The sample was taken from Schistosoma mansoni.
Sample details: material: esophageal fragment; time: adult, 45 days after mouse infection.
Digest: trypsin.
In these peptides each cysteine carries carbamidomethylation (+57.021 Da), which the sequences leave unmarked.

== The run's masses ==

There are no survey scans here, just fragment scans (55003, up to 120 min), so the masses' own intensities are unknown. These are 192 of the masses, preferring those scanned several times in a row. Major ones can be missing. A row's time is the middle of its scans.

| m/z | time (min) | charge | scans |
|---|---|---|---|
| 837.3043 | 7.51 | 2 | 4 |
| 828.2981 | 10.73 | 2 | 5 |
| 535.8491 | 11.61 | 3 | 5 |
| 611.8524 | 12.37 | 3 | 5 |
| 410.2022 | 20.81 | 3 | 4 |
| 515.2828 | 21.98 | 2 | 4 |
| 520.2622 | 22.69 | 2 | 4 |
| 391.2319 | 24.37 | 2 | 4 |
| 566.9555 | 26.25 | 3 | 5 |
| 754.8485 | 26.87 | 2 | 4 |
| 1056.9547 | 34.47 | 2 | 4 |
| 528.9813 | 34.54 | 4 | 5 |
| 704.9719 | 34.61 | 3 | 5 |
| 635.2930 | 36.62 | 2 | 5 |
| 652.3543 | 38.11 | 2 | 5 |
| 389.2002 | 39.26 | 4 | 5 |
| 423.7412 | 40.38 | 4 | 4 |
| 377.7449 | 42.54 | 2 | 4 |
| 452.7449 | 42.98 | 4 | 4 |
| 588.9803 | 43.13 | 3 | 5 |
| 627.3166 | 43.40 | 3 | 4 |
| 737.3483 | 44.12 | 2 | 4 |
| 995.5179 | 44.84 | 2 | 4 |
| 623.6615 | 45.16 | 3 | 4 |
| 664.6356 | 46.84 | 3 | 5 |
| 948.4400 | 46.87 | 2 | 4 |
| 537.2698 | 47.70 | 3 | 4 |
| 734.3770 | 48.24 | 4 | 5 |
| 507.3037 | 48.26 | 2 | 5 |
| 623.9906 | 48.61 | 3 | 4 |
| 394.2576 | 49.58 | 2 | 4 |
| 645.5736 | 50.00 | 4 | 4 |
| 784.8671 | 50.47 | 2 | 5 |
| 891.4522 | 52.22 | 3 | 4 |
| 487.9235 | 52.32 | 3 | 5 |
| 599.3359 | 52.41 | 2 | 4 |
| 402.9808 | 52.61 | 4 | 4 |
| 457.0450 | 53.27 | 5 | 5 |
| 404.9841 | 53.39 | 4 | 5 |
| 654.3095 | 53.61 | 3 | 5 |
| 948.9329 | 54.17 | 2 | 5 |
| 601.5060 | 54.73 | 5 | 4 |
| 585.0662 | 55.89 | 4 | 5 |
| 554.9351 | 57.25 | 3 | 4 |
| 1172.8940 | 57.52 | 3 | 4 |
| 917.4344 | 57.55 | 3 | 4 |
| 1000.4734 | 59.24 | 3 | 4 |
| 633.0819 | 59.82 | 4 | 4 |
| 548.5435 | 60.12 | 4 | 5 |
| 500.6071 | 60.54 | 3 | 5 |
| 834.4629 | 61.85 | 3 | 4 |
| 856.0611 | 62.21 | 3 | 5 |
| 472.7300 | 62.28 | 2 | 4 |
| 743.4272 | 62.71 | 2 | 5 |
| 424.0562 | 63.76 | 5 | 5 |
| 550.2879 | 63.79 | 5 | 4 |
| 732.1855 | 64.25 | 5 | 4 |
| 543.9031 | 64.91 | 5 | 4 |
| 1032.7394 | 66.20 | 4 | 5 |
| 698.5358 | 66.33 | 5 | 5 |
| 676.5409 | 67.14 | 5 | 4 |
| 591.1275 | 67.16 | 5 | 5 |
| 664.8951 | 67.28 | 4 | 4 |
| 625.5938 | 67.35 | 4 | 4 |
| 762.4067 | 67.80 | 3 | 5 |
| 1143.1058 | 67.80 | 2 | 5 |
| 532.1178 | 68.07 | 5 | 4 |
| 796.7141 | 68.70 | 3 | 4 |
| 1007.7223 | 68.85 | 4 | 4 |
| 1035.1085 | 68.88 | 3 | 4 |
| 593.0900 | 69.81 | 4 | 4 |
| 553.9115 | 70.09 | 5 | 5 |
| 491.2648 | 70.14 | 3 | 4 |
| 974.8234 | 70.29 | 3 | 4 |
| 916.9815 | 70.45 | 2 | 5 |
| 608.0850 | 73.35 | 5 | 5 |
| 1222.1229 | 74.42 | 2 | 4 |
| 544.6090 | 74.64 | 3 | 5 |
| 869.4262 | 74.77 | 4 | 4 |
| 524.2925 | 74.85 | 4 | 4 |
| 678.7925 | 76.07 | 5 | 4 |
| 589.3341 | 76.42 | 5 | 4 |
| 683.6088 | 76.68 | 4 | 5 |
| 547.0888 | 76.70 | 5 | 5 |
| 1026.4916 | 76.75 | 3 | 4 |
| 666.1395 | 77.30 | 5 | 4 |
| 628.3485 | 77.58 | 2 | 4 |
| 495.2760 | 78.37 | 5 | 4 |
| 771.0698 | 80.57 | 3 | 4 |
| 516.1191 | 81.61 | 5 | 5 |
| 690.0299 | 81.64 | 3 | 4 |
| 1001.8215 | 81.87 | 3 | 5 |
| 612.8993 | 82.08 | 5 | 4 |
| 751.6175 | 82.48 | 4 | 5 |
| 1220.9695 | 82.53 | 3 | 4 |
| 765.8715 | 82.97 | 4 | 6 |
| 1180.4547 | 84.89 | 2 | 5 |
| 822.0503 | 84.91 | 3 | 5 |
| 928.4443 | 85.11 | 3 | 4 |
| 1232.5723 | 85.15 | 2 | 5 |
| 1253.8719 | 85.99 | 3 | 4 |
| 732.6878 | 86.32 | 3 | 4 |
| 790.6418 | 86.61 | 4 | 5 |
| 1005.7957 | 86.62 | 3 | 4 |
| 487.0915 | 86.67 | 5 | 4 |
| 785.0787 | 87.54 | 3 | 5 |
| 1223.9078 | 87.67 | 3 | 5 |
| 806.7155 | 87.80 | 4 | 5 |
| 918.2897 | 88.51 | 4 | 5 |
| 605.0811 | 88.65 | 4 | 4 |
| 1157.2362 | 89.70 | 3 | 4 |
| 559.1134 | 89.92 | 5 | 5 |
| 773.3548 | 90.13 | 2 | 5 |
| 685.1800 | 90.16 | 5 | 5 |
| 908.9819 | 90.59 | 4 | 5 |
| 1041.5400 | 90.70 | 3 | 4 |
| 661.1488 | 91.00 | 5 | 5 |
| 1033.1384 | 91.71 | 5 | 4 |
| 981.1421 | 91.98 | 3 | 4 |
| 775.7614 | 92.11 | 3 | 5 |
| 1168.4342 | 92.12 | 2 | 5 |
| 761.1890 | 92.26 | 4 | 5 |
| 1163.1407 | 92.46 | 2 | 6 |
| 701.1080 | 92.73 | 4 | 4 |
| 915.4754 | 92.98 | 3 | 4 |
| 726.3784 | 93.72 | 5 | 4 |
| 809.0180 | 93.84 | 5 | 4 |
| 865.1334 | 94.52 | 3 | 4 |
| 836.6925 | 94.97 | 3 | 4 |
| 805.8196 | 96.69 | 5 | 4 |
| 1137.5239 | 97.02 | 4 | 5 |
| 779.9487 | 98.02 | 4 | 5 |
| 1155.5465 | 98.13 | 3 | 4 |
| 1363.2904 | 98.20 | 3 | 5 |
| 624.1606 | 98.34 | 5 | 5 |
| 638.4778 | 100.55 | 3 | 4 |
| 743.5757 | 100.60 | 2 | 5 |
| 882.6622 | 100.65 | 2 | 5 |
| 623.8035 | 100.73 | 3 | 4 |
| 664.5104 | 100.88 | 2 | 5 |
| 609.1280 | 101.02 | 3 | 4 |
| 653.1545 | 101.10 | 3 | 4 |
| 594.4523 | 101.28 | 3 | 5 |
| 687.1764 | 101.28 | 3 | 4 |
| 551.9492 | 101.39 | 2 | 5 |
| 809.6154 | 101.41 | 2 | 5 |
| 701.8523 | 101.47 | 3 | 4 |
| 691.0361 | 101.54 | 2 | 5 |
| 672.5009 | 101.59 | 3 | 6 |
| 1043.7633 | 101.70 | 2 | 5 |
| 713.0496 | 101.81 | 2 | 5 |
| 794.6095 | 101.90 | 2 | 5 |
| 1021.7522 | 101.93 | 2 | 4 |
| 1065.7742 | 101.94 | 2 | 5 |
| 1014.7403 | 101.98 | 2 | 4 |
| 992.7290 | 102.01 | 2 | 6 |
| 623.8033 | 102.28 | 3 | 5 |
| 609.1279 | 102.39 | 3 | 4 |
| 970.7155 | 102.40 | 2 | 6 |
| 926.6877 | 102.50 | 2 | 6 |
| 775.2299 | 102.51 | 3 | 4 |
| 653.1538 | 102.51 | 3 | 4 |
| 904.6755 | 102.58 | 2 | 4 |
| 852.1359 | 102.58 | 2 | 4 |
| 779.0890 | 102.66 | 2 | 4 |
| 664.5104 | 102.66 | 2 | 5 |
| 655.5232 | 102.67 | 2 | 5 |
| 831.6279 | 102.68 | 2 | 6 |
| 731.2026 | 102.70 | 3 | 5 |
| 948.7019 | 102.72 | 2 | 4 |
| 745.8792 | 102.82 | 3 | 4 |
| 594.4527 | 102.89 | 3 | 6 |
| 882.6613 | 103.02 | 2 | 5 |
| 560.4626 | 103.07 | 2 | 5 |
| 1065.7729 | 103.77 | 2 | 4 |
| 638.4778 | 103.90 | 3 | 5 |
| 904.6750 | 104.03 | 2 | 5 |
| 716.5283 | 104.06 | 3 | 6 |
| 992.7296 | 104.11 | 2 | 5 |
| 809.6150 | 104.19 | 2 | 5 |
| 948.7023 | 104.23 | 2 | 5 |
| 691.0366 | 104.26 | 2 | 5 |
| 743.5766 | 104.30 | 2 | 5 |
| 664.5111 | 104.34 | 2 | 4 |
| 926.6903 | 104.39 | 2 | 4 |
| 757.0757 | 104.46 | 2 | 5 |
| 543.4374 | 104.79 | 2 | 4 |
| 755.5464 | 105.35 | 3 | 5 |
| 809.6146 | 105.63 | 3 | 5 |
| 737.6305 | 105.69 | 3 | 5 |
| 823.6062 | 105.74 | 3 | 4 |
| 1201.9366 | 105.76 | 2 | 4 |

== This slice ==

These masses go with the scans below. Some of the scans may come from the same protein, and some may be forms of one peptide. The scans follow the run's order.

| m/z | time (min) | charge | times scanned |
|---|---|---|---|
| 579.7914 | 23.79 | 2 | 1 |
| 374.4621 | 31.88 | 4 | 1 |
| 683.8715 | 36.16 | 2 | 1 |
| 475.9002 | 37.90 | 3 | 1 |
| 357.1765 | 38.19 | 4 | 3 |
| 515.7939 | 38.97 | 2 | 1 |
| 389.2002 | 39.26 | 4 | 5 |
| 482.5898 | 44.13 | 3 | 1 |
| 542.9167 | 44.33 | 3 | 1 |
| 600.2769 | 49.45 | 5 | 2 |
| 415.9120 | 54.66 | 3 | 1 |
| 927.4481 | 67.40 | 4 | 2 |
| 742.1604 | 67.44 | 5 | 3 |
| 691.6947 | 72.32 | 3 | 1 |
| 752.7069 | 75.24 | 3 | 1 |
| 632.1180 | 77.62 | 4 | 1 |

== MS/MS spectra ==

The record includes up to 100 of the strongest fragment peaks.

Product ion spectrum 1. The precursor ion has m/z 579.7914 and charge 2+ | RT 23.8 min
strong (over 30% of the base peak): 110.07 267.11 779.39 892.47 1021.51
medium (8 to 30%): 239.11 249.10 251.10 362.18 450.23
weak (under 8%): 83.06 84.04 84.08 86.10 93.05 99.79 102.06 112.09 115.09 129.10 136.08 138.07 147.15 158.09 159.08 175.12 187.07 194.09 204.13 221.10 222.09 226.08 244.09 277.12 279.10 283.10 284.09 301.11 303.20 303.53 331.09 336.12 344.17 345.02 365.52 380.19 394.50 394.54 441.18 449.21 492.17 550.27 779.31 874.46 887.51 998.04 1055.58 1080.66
Matches:
  HEISIESSTR	99%
Peak annotations: 84.04 (immonium E-H2O) | 86.10 (immonium L/I) | 102.06 (immonium E) | 110.07 (immonium H) | 112.09 (immonium R-NH3) | 158.09 (y1-NH3) | 175.12 (y1) | 239.11 (a2) | 249.10 (b2-H2O) | 267.11 (b2) | 362.18 (b3-H2O) | 380.19 (b3) | 449.21 (b4-H2O) | 450.23 (y4) | 779.39 (y7) | 874.46 (y8-H2O) | 892.47 (y8) | 1021.51 (y9)

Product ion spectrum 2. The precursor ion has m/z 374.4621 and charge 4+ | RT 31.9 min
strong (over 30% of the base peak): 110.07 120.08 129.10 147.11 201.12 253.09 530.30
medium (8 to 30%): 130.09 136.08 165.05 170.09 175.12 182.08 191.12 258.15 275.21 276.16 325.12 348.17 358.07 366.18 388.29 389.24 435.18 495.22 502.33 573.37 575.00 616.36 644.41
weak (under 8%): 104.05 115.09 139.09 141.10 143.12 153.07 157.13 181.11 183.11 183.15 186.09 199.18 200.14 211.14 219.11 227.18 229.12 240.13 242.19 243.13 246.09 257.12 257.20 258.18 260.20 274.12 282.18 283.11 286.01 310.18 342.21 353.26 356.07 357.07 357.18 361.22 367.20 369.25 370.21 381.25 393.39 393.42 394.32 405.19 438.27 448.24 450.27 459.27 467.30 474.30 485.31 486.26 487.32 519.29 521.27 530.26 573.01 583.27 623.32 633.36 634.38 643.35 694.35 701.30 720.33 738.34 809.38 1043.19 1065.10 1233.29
Matches:
  HDLEKDIAANIKK	99%
Peak annotations: 110.07 (immonium H) | 129.10 (y1-H2O) | 130.09 (y1-NH3) | 147.11 (y1) | 253.09 (b2) | 257.12 (int AAN) | 257.20 (y2-H2O) | 258.18 (y2-NH3) | 275.21 (y2) | 348.17 (b3-H2O) | 366.18 (b3) | 370.21 (prec-NH3^4) | 388.29 (y3) | 485.31 (y4-NH3) | 486.26 (int DLEK) | 495.22 (b4) | 573.37 (y5) | 623.32 (b5) | 644.41 (y6) | 720.33 (b6-H2O) | 738.34 (b6)

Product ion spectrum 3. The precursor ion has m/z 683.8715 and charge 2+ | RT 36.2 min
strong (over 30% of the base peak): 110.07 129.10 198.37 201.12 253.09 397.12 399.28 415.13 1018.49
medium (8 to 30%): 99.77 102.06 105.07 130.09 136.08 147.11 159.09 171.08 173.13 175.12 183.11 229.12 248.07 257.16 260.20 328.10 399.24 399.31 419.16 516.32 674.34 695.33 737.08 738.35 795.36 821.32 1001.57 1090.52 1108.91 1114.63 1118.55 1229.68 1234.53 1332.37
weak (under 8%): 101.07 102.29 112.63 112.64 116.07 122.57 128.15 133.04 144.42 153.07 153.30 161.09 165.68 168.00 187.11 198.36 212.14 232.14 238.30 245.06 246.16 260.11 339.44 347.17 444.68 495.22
Against scan 2, this peptide measures about 128.09 Da lighter. Shared peaks include that scan's b2, b4, b6 and y1. Moved by the same mass: that scan's y3 to 260.20 (y2 here), y6 to 516.32 (y5 here).
Matches:
  HDLEKDIAANIK	99%
Peak annotations: 102.06 (immonium E) | 110.07 (immonium H) | 129.10 (y1-H2O) | 130.09 (y1-NH3) | 147.11 (y1) | 253.09 (b2) | 260.20 (y2) | 495.22 (b4) | 516.32 (y5) | 738.35 (b6) | 1001.57 (y9) | 1090.52 (b10-NH3) | 1114.63 (y10) | 1229.68 (y11)

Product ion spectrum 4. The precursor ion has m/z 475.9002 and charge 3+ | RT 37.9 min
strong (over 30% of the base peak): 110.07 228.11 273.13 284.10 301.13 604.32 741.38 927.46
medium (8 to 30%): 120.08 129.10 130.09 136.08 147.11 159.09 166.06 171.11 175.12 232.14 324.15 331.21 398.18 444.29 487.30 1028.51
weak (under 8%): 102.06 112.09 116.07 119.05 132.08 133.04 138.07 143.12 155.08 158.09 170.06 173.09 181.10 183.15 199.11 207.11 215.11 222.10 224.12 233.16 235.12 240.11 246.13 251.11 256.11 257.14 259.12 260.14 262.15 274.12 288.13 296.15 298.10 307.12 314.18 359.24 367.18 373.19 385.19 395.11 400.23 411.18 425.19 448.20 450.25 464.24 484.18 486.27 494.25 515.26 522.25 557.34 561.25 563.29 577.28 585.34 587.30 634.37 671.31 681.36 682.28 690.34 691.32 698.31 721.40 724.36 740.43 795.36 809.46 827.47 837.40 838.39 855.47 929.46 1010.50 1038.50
Matches:
  YHPTWHCIVGR	99%
Peak annotations: 110.07 (immonium H) | 112.09 (immonium R-NH3) | 133.04 (immonium C(cam)) | 136.08 (immonium Y) | 158.09 (y1-NH3) | 159.09 (immonium W) | 171.11 (int PT-CO) | 175.12 (y1) | 181.10 (int PT-H2O) | 199.11 (int PT) | 215.11 (y2-NH3) | 232.14 (y2) | 235.12 (int HP) | 246.13 (int CI-CO) | 260.14 (int TW-CO) | 273.13 (a2) | 274.12 (int CI) | 288.13 (int TW) | 296.15 (int WH-CO) | 298.10 (int HC) | 301.13 (b2) | 314.18 (y3-NH3) | 324.15 (int WH) | 331.21 (y3) | 367.18 (int PTW-H2O) | 373.19 (int CIV) | 385.19 (int PTW) | 398.18 (b3) | 411.18 (int HCI) | 425.19 (int TWH) | 444.29 (y4) | 464.24 (y7^2) | 484.18 (int WHC) | 522.25 (int HPTW) | 587.30 (y5-NH3) | 604.32 (y5) | 682.28 (int PTWHC) | 724.36 (y6-NH3) | 741.38 (y6) | 795.36 (int PTWHCI) | 927.46 (y7) | 1010.50 (y8-H2O) | 1028.51 (y8)

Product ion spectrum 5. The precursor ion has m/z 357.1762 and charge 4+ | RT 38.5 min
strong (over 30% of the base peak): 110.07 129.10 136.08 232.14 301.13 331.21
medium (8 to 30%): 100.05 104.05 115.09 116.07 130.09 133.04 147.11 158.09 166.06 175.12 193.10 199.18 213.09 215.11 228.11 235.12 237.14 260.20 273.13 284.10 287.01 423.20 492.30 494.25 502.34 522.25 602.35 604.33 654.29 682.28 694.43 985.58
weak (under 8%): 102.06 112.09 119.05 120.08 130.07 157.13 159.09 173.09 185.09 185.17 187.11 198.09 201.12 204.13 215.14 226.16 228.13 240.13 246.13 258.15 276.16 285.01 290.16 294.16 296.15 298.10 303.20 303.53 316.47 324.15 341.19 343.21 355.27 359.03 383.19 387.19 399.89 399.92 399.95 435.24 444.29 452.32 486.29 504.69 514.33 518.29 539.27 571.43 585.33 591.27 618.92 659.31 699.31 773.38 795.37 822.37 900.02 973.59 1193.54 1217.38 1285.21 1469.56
The same neutral mass as scan 4, in a different charge state. Shared peaks include scan 4's b2, y1, y2, y3, y4 and y5.
Matches:
  YHPTWHCIVGR	99%
Peak annotations: 110.07 (immonium H) | 112.09 (immonium R-NH3) | 133.04 (immonium C(cam)) | 136.08 (immonium Y) | 158.09 (y1-NH3) | 159.09 (immonium W) | 175.12 (y1) | 215.11 (y2-NH3) | 232.14 (y2) | 235.12 (int HP) | 273.13 (a2) | 296.15 (int WH-CO) | 298.10 (int HC) | 301.13 (b2) | 324.15 (int WH) | 331.21 (y3) | 444.29 (y4) | 522.25 (int HPTW) | 604.33 (y5) | 822.37 (b6)

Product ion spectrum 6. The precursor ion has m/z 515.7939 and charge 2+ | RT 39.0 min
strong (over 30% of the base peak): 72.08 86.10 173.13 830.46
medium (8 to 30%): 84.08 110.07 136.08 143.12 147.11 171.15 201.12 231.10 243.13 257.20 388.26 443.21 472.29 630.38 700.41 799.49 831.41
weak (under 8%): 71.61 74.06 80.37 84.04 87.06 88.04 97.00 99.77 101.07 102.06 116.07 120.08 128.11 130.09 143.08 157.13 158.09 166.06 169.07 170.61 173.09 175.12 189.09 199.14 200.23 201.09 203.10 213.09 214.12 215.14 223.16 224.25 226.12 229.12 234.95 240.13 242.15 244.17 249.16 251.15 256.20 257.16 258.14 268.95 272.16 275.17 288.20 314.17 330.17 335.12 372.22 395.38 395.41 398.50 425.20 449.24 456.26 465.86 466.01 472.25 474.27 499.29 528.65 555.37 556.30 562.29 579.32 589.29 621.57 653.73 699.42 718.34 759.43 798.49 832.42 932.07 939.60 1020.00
Matches:
  SIAEIEIQK	99%
Peak annotations: 84.04 (immonium E-H2O) | 84.08 (immonium K-NH3) | 86.10 (immonium L/I) | 101.07 (immonium Q) | 102.06 (immonium E) | 130.09 (y1-NH3) | 147.11 (y1) | 173.09 (int AE-CO) | 173.13 (a2) | 201.09 (int AE) | 201.12 (b2) | 215.14 (int EI-CO) | 242.15 (int IQ) | 243.13 (int EI) | 244.17 (a3) | 257.16 (y2-H2O) | 258.14 (y2-NH3) | 272.16 (b3) | 275.17 (y2) | 314.17 (int IAE) | 388.26 (y3) | 443.21 (int AEIE) | 499.29 (y4-H2O) | 630.38 (y5) | 759.43 (y6) | 830.46 (y7)
Probable co-eluting peptide: TEVNIPISR [z=2] - 175.12 (y1) | 231.10 (b2) | 330.17 (b3) | 472.29 (y4) | 699.42 (y6) | 798.49 (y7)

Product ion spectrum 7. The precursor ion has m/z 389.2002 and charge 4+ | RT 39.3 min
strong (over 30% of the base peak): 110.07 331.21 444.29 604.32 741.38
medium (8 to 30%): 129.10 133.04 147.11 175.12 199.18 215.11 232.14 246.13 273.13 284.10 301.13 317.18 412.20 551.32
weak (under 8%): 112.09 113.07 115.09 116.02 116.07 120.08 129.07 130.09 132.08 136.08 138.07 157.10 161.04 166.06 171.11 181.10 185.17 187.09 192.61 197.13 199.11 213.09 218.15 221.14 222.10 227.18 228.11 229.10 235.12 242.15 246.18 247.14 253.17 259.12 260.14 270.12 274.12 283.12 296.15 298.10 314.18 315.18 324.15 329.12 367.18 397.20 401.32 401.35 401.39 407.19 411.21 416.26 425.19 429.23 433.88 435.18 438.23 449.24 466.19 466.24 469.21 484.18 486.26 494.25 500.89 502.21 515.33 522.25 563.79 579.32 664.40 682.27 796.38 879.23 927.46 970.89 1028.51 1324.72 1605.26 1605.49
Against scan 4, this peptide measures about 128.09 Da heavier. Shared peaks include that scan's y1, y2, y3, y4, y5, y6, y7 and y8. Shifted by that mass: scan 4's b2 to 429.23 (b3 here).
Matches:
  KYHPTWHCIVGR	99%
Peak annotations: 110.07 (immonium H) | 112.09 (immonium R-NH3) | 129.10 (int VG-CO) | 133.04 (immonium C(cam)) | 136.08 (immonium Y) | 157.10 (int VG) | 171.11 (int PT-CO) | 175.12 (y1) | 181.10 (int PT-H2O) | 199.11 (int PT) | 215.11 (b3^2) | 232.14 (y2) | 235.12 (int HP) | 246.13 (int CI-CO) | 273.13 (int YH-CO) | 274.12 (int CI) | 296.15 (int WH-CO) | 298.10 (int HC) | 301.13 (int YH) | 314.18 (y3-NH3) | 324.15 (int WH) | 331.21 (y3) | 411.21 (b3-H2O) | 412.20 (b3-NH3) | 425.19 (int TWH) | 429.23 (b3) | 444.29 (y4) | 484.18 (int WHC) | 522.25 (int HPTW) | 604.32 (y5) | 682.27 (int PTWHC) | 741.38 (y6) | 796.38 (b6-NH3) | 927.46 (y7) | 1028.51 (y8)

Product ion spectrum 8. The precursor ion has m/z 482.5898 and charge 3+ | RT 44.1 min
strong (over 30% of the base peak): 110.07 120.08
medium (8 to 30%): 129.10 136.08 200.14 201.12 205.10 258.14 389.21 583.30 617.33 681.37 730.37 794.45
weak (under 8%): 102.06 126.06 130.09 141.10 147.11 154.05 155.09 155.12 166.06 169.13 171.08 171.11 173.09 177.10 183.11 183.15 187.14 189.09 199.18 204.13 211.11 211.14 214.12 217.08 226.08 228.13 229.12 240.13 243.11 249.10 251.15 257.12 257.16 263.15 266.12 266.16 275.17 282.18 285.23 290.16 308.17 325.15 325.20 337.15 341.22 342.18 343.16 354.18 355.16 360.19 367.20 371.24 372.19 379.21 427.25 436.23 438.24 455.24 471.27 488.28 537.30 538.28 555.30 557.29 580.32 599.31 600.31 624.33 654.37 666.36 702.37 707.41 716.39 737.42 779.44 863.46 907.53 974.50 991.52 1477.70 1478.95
Matches:
  FGIHQFVEVNQK	99%
Peak annotations: 102.06 (immonium E) | 110.07 (immonium H) | 120.08 (immonium F) | 129.10 (y1-H2O) | 130.09 (y1-NH3) | 147.11 (y1) | 171.11 (int GI) | 177.10 (a2) | 201.12 (int VE-CO) | 205.10 (b2) | 211.11 (int VE-H2O) | 214.12 (int VN) | 229.12 (int VE) | 243.11 (int NQ) | 251.15 (int IH) | 257.16 (y2-H2O) | 258.14 (y2-NH3) | 266.12 (int HQ) | 275.17 (y2) | 308.17 (int GIH) | 325.15 (int EVN-H2O) | 342.18 (int VNQ) | 343.16 (int EVN) | 372.19 (y3-NH3) | 379.21 (int IHQ) | 389.21 (y3) | 427.25 (a4) | 436.23 (int GIHQ) | 455.24 (b4) | 488.28 (y4) | 555.30 (a5) | 583.30 (b5) | 599.31 (y5-H2O) | 617.33 (y5) | 702.37 (a6) | 716.39 (y6) | 730.37 (b6) | 863.46 (y7) | 974.50 (y8-NH3) | 991.52 (y8)

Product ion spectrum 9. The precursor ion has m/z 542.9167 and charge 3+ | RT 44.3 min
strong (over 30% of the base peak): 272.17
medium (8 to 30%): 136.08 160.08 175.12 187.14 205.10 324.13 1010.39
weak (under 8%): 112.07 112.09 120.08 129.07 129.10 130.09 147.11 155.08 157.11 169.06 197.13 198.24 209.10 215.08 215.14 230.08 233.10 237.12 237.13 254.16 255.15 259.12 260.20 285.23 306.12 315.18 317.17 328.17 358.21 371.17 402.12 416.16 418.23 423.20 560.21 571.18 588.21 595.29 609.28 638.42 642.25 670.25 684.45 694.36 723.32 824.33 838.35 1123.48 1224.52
Matches:
  MTIGDDNWVHADPR	90%
Peak annotations: 112.09 (immonium R-NH3) | 157.11 (y1-H2O) | 175.12 (y1) | 187.14 (int TI-CO) | 197.13 (int TI-H2O) | 205.10 (a2) | 209.10 (int HA) | 215.08 (b2-H2O) | 215.14 (int TI) | 230.08 (int DN) | 233.10 (b2) | 237.13 (int VH) | 254.16 (y2-H2O) | 255.15 (y2-NH3) | 272.17 (y2) | 324.13 (int HAD) | 328.17 (b3-H2O) | 402.12 (int GDDN) | 416.16 (int DNW) | 423.20 (int VHAD) | 595.29 (y5) | 694.36 (y6)

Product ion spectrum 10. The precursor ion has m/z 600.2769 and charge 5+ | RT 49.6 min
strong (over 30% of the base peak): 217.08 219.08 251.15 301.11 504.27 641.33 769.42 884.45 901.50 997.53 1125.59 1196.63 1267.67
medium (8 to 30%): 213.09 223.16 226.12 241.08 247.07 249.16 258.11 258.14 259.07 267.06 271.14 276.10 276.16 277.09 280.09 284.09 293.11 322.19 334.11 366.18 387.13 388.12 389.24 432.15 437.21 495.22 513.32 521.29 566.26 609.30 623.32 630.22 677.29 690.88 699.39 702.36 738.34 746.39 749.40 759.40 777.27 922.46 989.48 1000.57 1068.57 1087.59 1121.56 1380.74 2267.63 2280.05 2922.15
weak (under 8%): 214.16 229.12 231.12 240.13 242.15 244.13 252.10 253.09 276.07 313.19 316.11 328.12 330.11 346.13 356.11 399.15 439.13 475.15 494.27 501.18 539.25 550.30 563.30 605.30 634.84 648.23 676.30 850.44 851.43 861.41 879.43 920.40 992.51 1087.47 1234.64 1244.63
Matches:
  NADMSEEM(ox)QEDAIHIAAGAIDKHDLEK	99%
Peak annotations: 217.08 (int SE) | 219.08 (int MS) | 223.16 (int IH-CO) | 229.12 (int ID) | 242.15 (int GAI) | 244.13 (int DK) | 247.07 (int DM) | 251.15 (int IH) | 253.09 (int HD) | 258.11 (int QE) | 258.14 (y2-H2O) | 259.07 (int EM(ox)-H2O) | 271.14 (int AAGA) | 276.10 (int M(ox)Q) | 276.16 (y2) | 277.09 (int EM(ox)) | 284.09 (b3-NH3) | 301.11 (b3) | 313.19 (int IAAG) | 316.11 (int EDA) | 322.19 (int AIH) | 328.12 (int SEE-H2O) | 334.11 (int DMS) | 346.13 (int SEE) | 366.18 (int HDL) | 389.24 (y3) | 432.15 (b4) | 437.21 (int DAIH) | 494.27 (int IDKH) | 495.22 (int HDLE) | 501.18 (b5-H2O) | 504.27 (y4) | 563.30 (y10^2) | 623.32 (y5-H2O) | 630.22 (b6-H2O) | 641.33 (y5) | 648.23 (b6) | 690.88 (y13^2) | 759.40 (y14^2) | 769.42 (y6) | 777.27 (b7) | 884.45 (y7) | 997.53 (y8) | 1068.57 (y9) | 1125.59 (y10) | 1196.63 (y11) | 1267.67 (y12) | 1380.74 (y13)

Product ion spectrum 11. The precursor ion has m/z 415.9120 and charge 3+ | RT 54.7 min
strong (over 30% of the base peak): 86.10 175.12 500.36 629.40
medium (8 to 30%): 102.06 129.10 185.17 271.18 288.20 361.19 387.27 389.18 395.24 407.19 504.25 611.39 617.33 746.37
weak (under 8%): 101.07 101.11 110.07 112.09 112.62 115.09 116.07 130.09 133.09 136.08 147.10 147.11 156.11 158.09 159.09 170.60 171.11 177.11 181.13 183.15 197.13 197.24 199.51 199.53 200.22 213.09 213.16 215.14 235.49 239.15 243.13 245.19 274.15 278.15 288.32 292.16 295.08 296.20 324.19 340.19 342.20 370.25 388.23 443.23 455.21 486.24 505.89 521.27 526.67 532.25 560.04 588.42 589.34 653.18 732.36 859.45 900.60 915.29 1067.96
Matches:
  KYDPIELVLR	99%
Peak annotations: 86.10 (immonium L/I) | 101.11 (a1) | 102.06 (immonium E) | 112.09 (immonium R-NH3) | 136.08 (immonium Y) | 158.09 (y1-NH3) | 175.12 (y1) | 185.17 (int LV-CO) | 213.09 (int DP) | 213.16 (int LV) | 215.14 (int IE-CO) | 243.13 (int IE) | 271.18 (y2-NH3) | 274.15 (b2-H2O) | 288.20 (y2) | 292.16 (b2) | 324.19 (int ELV-H2O) | 340.19 (int PIE) | 342.20 (int ELV) | 370.25 (y3-NH3) | 387.27 (y3) | 389.18 (b3-H2O) | 407.19 (b3) | 455.21 (int DPIE) | 486.24 (b4-H2O) | 500.36 (y4) | 504.25 (b4) | 589.34 (a5) | 611.39 (y5-H2O) | 617.33 (b5) | 629.40 (y5) | 746.37 (b6) | 859.45 (b7)

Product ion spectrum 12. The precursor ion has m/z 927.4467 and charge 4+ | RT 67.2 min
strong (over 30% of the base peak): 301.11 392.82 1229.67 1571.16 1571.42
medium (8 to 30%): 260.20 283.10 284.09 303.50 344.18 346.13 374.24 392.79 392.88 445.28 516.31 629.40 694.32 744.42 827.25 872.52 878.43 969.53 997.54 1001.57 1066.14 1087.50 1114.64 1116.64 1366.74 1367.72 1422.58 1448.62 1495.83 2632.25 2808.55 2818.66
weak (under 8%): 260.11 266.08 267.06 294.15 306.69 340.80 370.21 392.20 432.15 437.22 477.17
Compared with scan 3, the neutral mass is about 2340.03 Da heavier. Shared peaks include scan 3's y2, y5, y9, y10 and y11.
Matches:
  NADMSEEMQEDAIHIAAGAIDKHDLEKDIAANIK	90%
Peak annotations: 260.11 (int MQ) | 260.20 (y2) | 283.10 (b3-H2O) | 284.09 (b3-NH3) | 301.11 (b3) | 306.69 (y6-NH3^2) | 346.13 (int SEE) | 370.21 (int IAAN) | 374.24 (y3) | 432.15 (b4) | 437.22 (int DAIH) | 445.28 (y4) | 477.17 (int MSEE) | 516.31 (y5) | 629.40 (y6) | 744.42 (y7) | 872.52 (y8) | 1001.57 (y9) | 1114.64 (y10) | 1229.67 (y11) | 1366.74 (y12)

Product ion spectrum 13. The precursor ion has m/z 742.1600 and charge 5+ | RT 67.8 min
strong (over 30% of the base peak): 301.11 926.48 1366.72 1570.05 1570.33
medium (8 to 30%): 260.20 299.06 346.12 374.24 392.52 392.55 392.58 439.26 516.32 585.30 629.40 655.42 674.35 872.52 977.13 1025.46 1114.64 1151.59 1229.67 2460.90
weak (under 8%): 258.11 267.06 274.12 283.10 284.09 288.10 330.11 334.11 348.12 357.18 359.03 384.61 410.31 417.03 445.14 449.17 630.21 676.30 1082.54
The same neutral mass as scan 12, at another charge. Recurring here: that scan's y2, y3, y5, y6, y8, y10, y11 and y12.
Matches:
  NADMSEEMQEDAIHIAAGAIDKHDLEKDIAANIK	90%
Peak annotations: 260.20 (y2) | 283.10 (b3-H2O) | 284.09 (b3-NH3) | 301.11 (b3) | 330.11 (int MSE-H2O) | 334.11 (int DMS) | 346.12 (int SEE) | 348.12 (int MSE) | 357.18 (int GAID) | 374.24 (y3) | 516.32 (y5) | 629.40 (y6) | 630.21 (b6-H2O) | 872.52 (y8) | 1114.64 (y10) | 1229.67 (y11) | 1366.72 (y12)

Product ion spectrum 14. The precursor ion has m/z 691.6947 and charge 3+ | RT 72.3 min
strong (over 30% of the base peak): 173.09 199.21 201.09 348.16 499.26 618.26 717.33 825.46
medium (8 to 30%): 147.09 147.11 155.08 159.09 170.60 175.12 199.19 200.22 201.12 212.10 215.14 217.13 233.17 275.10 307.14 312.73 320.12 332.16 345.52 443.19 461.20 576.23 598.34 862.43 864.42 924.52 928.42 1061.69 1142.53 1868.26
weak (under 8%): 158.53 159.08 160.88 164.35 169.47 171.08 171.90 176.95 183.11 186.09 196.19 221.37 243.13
Matches:
  AEFLPFSEDLVNLVHSQK	90%
Peak annotations: 147.11 (y1) | 173.09 (a2) | 201.09 (b2) | 332.16 (int PFS) | 348.16 (b3) | 461.20 (int PFSE) | 499.26 (y4) | 576.23 (int PFSED) | 825.46 (y7) | 924.52 (y8)

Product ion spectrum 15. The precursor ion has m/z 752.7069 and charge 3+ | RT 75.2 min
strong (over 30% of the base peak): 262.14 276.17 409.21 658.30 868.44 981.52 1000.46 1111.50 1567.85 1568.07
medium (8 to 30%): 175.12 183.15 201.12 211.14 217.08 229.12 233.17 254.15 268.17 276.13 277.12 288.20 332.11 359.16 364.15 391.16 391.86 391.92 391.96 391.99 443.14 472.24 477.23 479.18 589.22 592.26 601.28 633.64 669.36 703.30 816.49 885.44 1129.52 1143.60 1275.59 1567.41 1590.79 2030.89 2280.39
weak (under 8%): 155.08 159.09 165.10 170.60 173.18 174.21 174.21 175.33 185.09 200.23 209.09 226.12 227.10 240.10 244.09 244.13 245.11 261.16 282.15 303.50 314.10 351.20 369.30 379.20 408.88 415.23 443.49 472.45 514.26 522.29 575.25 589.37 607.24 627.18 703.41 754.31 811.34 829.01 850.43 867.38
Matches:
  DKDLEGPLLFQDSEFIFKD	99%
Peak annotations: 155.08 (int GP) | 183.15 (int PL-CO) | 201.12 (int DL-CO) | 211.14 (int PL) | 217.08 (int SE) | 226.12 (b2-H2O) | 227.10 (b2-NH3) | 229.12 (int DL) | 233.17 (int LF-CO) | 244.09 (int QD) | 244.13 (b2) | 245.11 (y2-NH3) | 261.16 (int LF) | 262.14 (y2) | 268.17 (int GPL) | 276.13 (int FQ) | 276.17 (int FK) | 277.12 (int EF) | 314.10 (int DSE-H2O) | 332.11 (int DSE) | 359.16 (b3) | 364.15 (int SEF) | 391.16 (int FQD) | 409.21 (y3) | 472.24 (b4) | 477.23 (int SEFI) | 479.18 (int DSEF) | 522.29 (y4) | 601.28 (b5) | 658.30 (b6) | 669.36 (y5) | 850.43 (b8-H2O) | 868.44 (b8) | 885.44 (y7) | 981.52 (b9) | 1000.46 (y8) | 1111.50 (y9-NH3) | 1275.59 (y10)
Probable co-eluting peptide: KKVGADFQPIGFMVYNAPDDLNTLLSR [z=4] - 175.12 (y1) | 589.37 (y5) | 703.41 (y6) | 816.49 (y7) | 1143.60 (y10)

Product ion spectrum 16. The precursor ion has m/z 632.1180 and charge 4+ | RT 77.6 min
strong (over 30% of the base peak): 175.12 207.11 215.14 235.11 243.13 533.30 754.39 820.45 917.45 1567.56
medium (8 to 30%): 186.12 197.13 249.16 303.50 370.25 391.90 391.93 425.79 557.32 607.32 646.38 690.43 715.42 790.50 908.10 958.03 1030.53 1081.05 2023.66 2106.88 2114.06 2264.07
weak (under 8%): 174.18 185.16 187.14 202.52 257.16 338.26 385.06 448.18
Matches:
  LEAGKIQLQDLRNILSSISTGIR	90%
Peak annotations: 175.12 (y1) | 215.14 (a2) | 243.13 (b2) | 257.16 (int AGK) | 370.25 (int KIQ) | 533.30 (y5) | 646.38 (y6) | 715.42 (y13^2) | 820.45 (y8)
Probable co-eluting peptide: SFIYFFLGDR [z=2] - 235.11 (b2) | 607.32 (y5) | 754.39 (y6) | 917.45 (y7) | 1030.53 (y8)

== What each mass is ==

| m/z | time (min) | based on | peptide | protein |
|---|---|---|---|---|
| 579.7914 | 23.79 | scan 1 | HEISIESSTR | C2 NT-type domain-containing protein (G4VLA4) |
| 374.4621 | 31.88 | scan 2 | HDLEKDIAANIKK | DLC |
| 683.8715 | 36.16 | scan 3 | HDLEKDIAANIK | DLC |
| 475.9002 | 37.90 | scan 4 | YHPTWHCIVGR | DLC |
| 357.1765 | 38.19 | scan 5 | YHPTWHCIVGR | DLC |
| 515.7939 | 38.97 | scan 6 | SIAEIEIQK | C2 NT-type domain-containing protein (G4VLA4) |
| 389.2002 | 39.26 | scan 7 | KYHPTWHCIVGR | DLC |
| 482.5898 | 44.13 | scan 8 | FGIHQFVEVNQK | C2 NT-type domain-containing protein (G4VLA4) |
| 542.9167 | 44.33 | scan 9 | MTIGDDNWVHADPR | RPN13_C domain-containing protein (A0A5K4FC42) |
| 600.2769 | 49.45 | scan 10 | NADMSEEM(ox)QEDAIHIAAGAIDKHDLEK | DLC |
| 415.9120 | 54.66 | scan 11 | KYDPIELVLR | C2 NT-type domain-containing protein (G4VLA4) |
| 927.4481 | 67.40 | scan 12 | NADMSEEMQEDAIHIAAGAIDKHDLEKDIAANIK | DLC |
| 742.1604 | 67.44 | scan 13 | NADMSEEMQEDAIHIAAGAIDKHDLEKDIAANIK | DLC |
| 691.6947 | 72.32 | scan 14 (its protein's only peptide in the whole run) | AEFLPFSEDLVNLVHSQK | Rnf25 protein, putative (G4LWL4) (rests on one peptide) |
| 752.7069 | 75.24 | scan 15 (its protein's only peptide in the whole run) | DKDLEGPLLFQDSEFIFKD | NADH-ubiquinone oxidoreductase MWFE subunit (A0A3Q0KTR6) (rests on one peptide) |
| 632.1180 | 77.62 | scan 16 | LEAGKIQLQDLRNILSSISTGIR | RPN13_C domain-containing protein (A0A5K4FC42) |

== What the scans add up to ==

- Scans 1, 6, 8 and 11: 4 peptides of C2 NT-type domain-containing protein (G4VLA4). These scans cover residues 43-52, 106-114, 141-150 and 268-279 of its 281 residues.
- Scans 2, 3, 4, 5, 7, 10, 12 and 13: 6 peptides of Dynein light chain (DLC, Q94758). These scans cover residues 10-44 and 49-60 of its 89 residues.
- Scans 9 and 16: 2 peptides of RPN13_C domain-containing protein (A0A5K4FC42). These scans cover residues 27-40 and 230-252 of its 420 residues.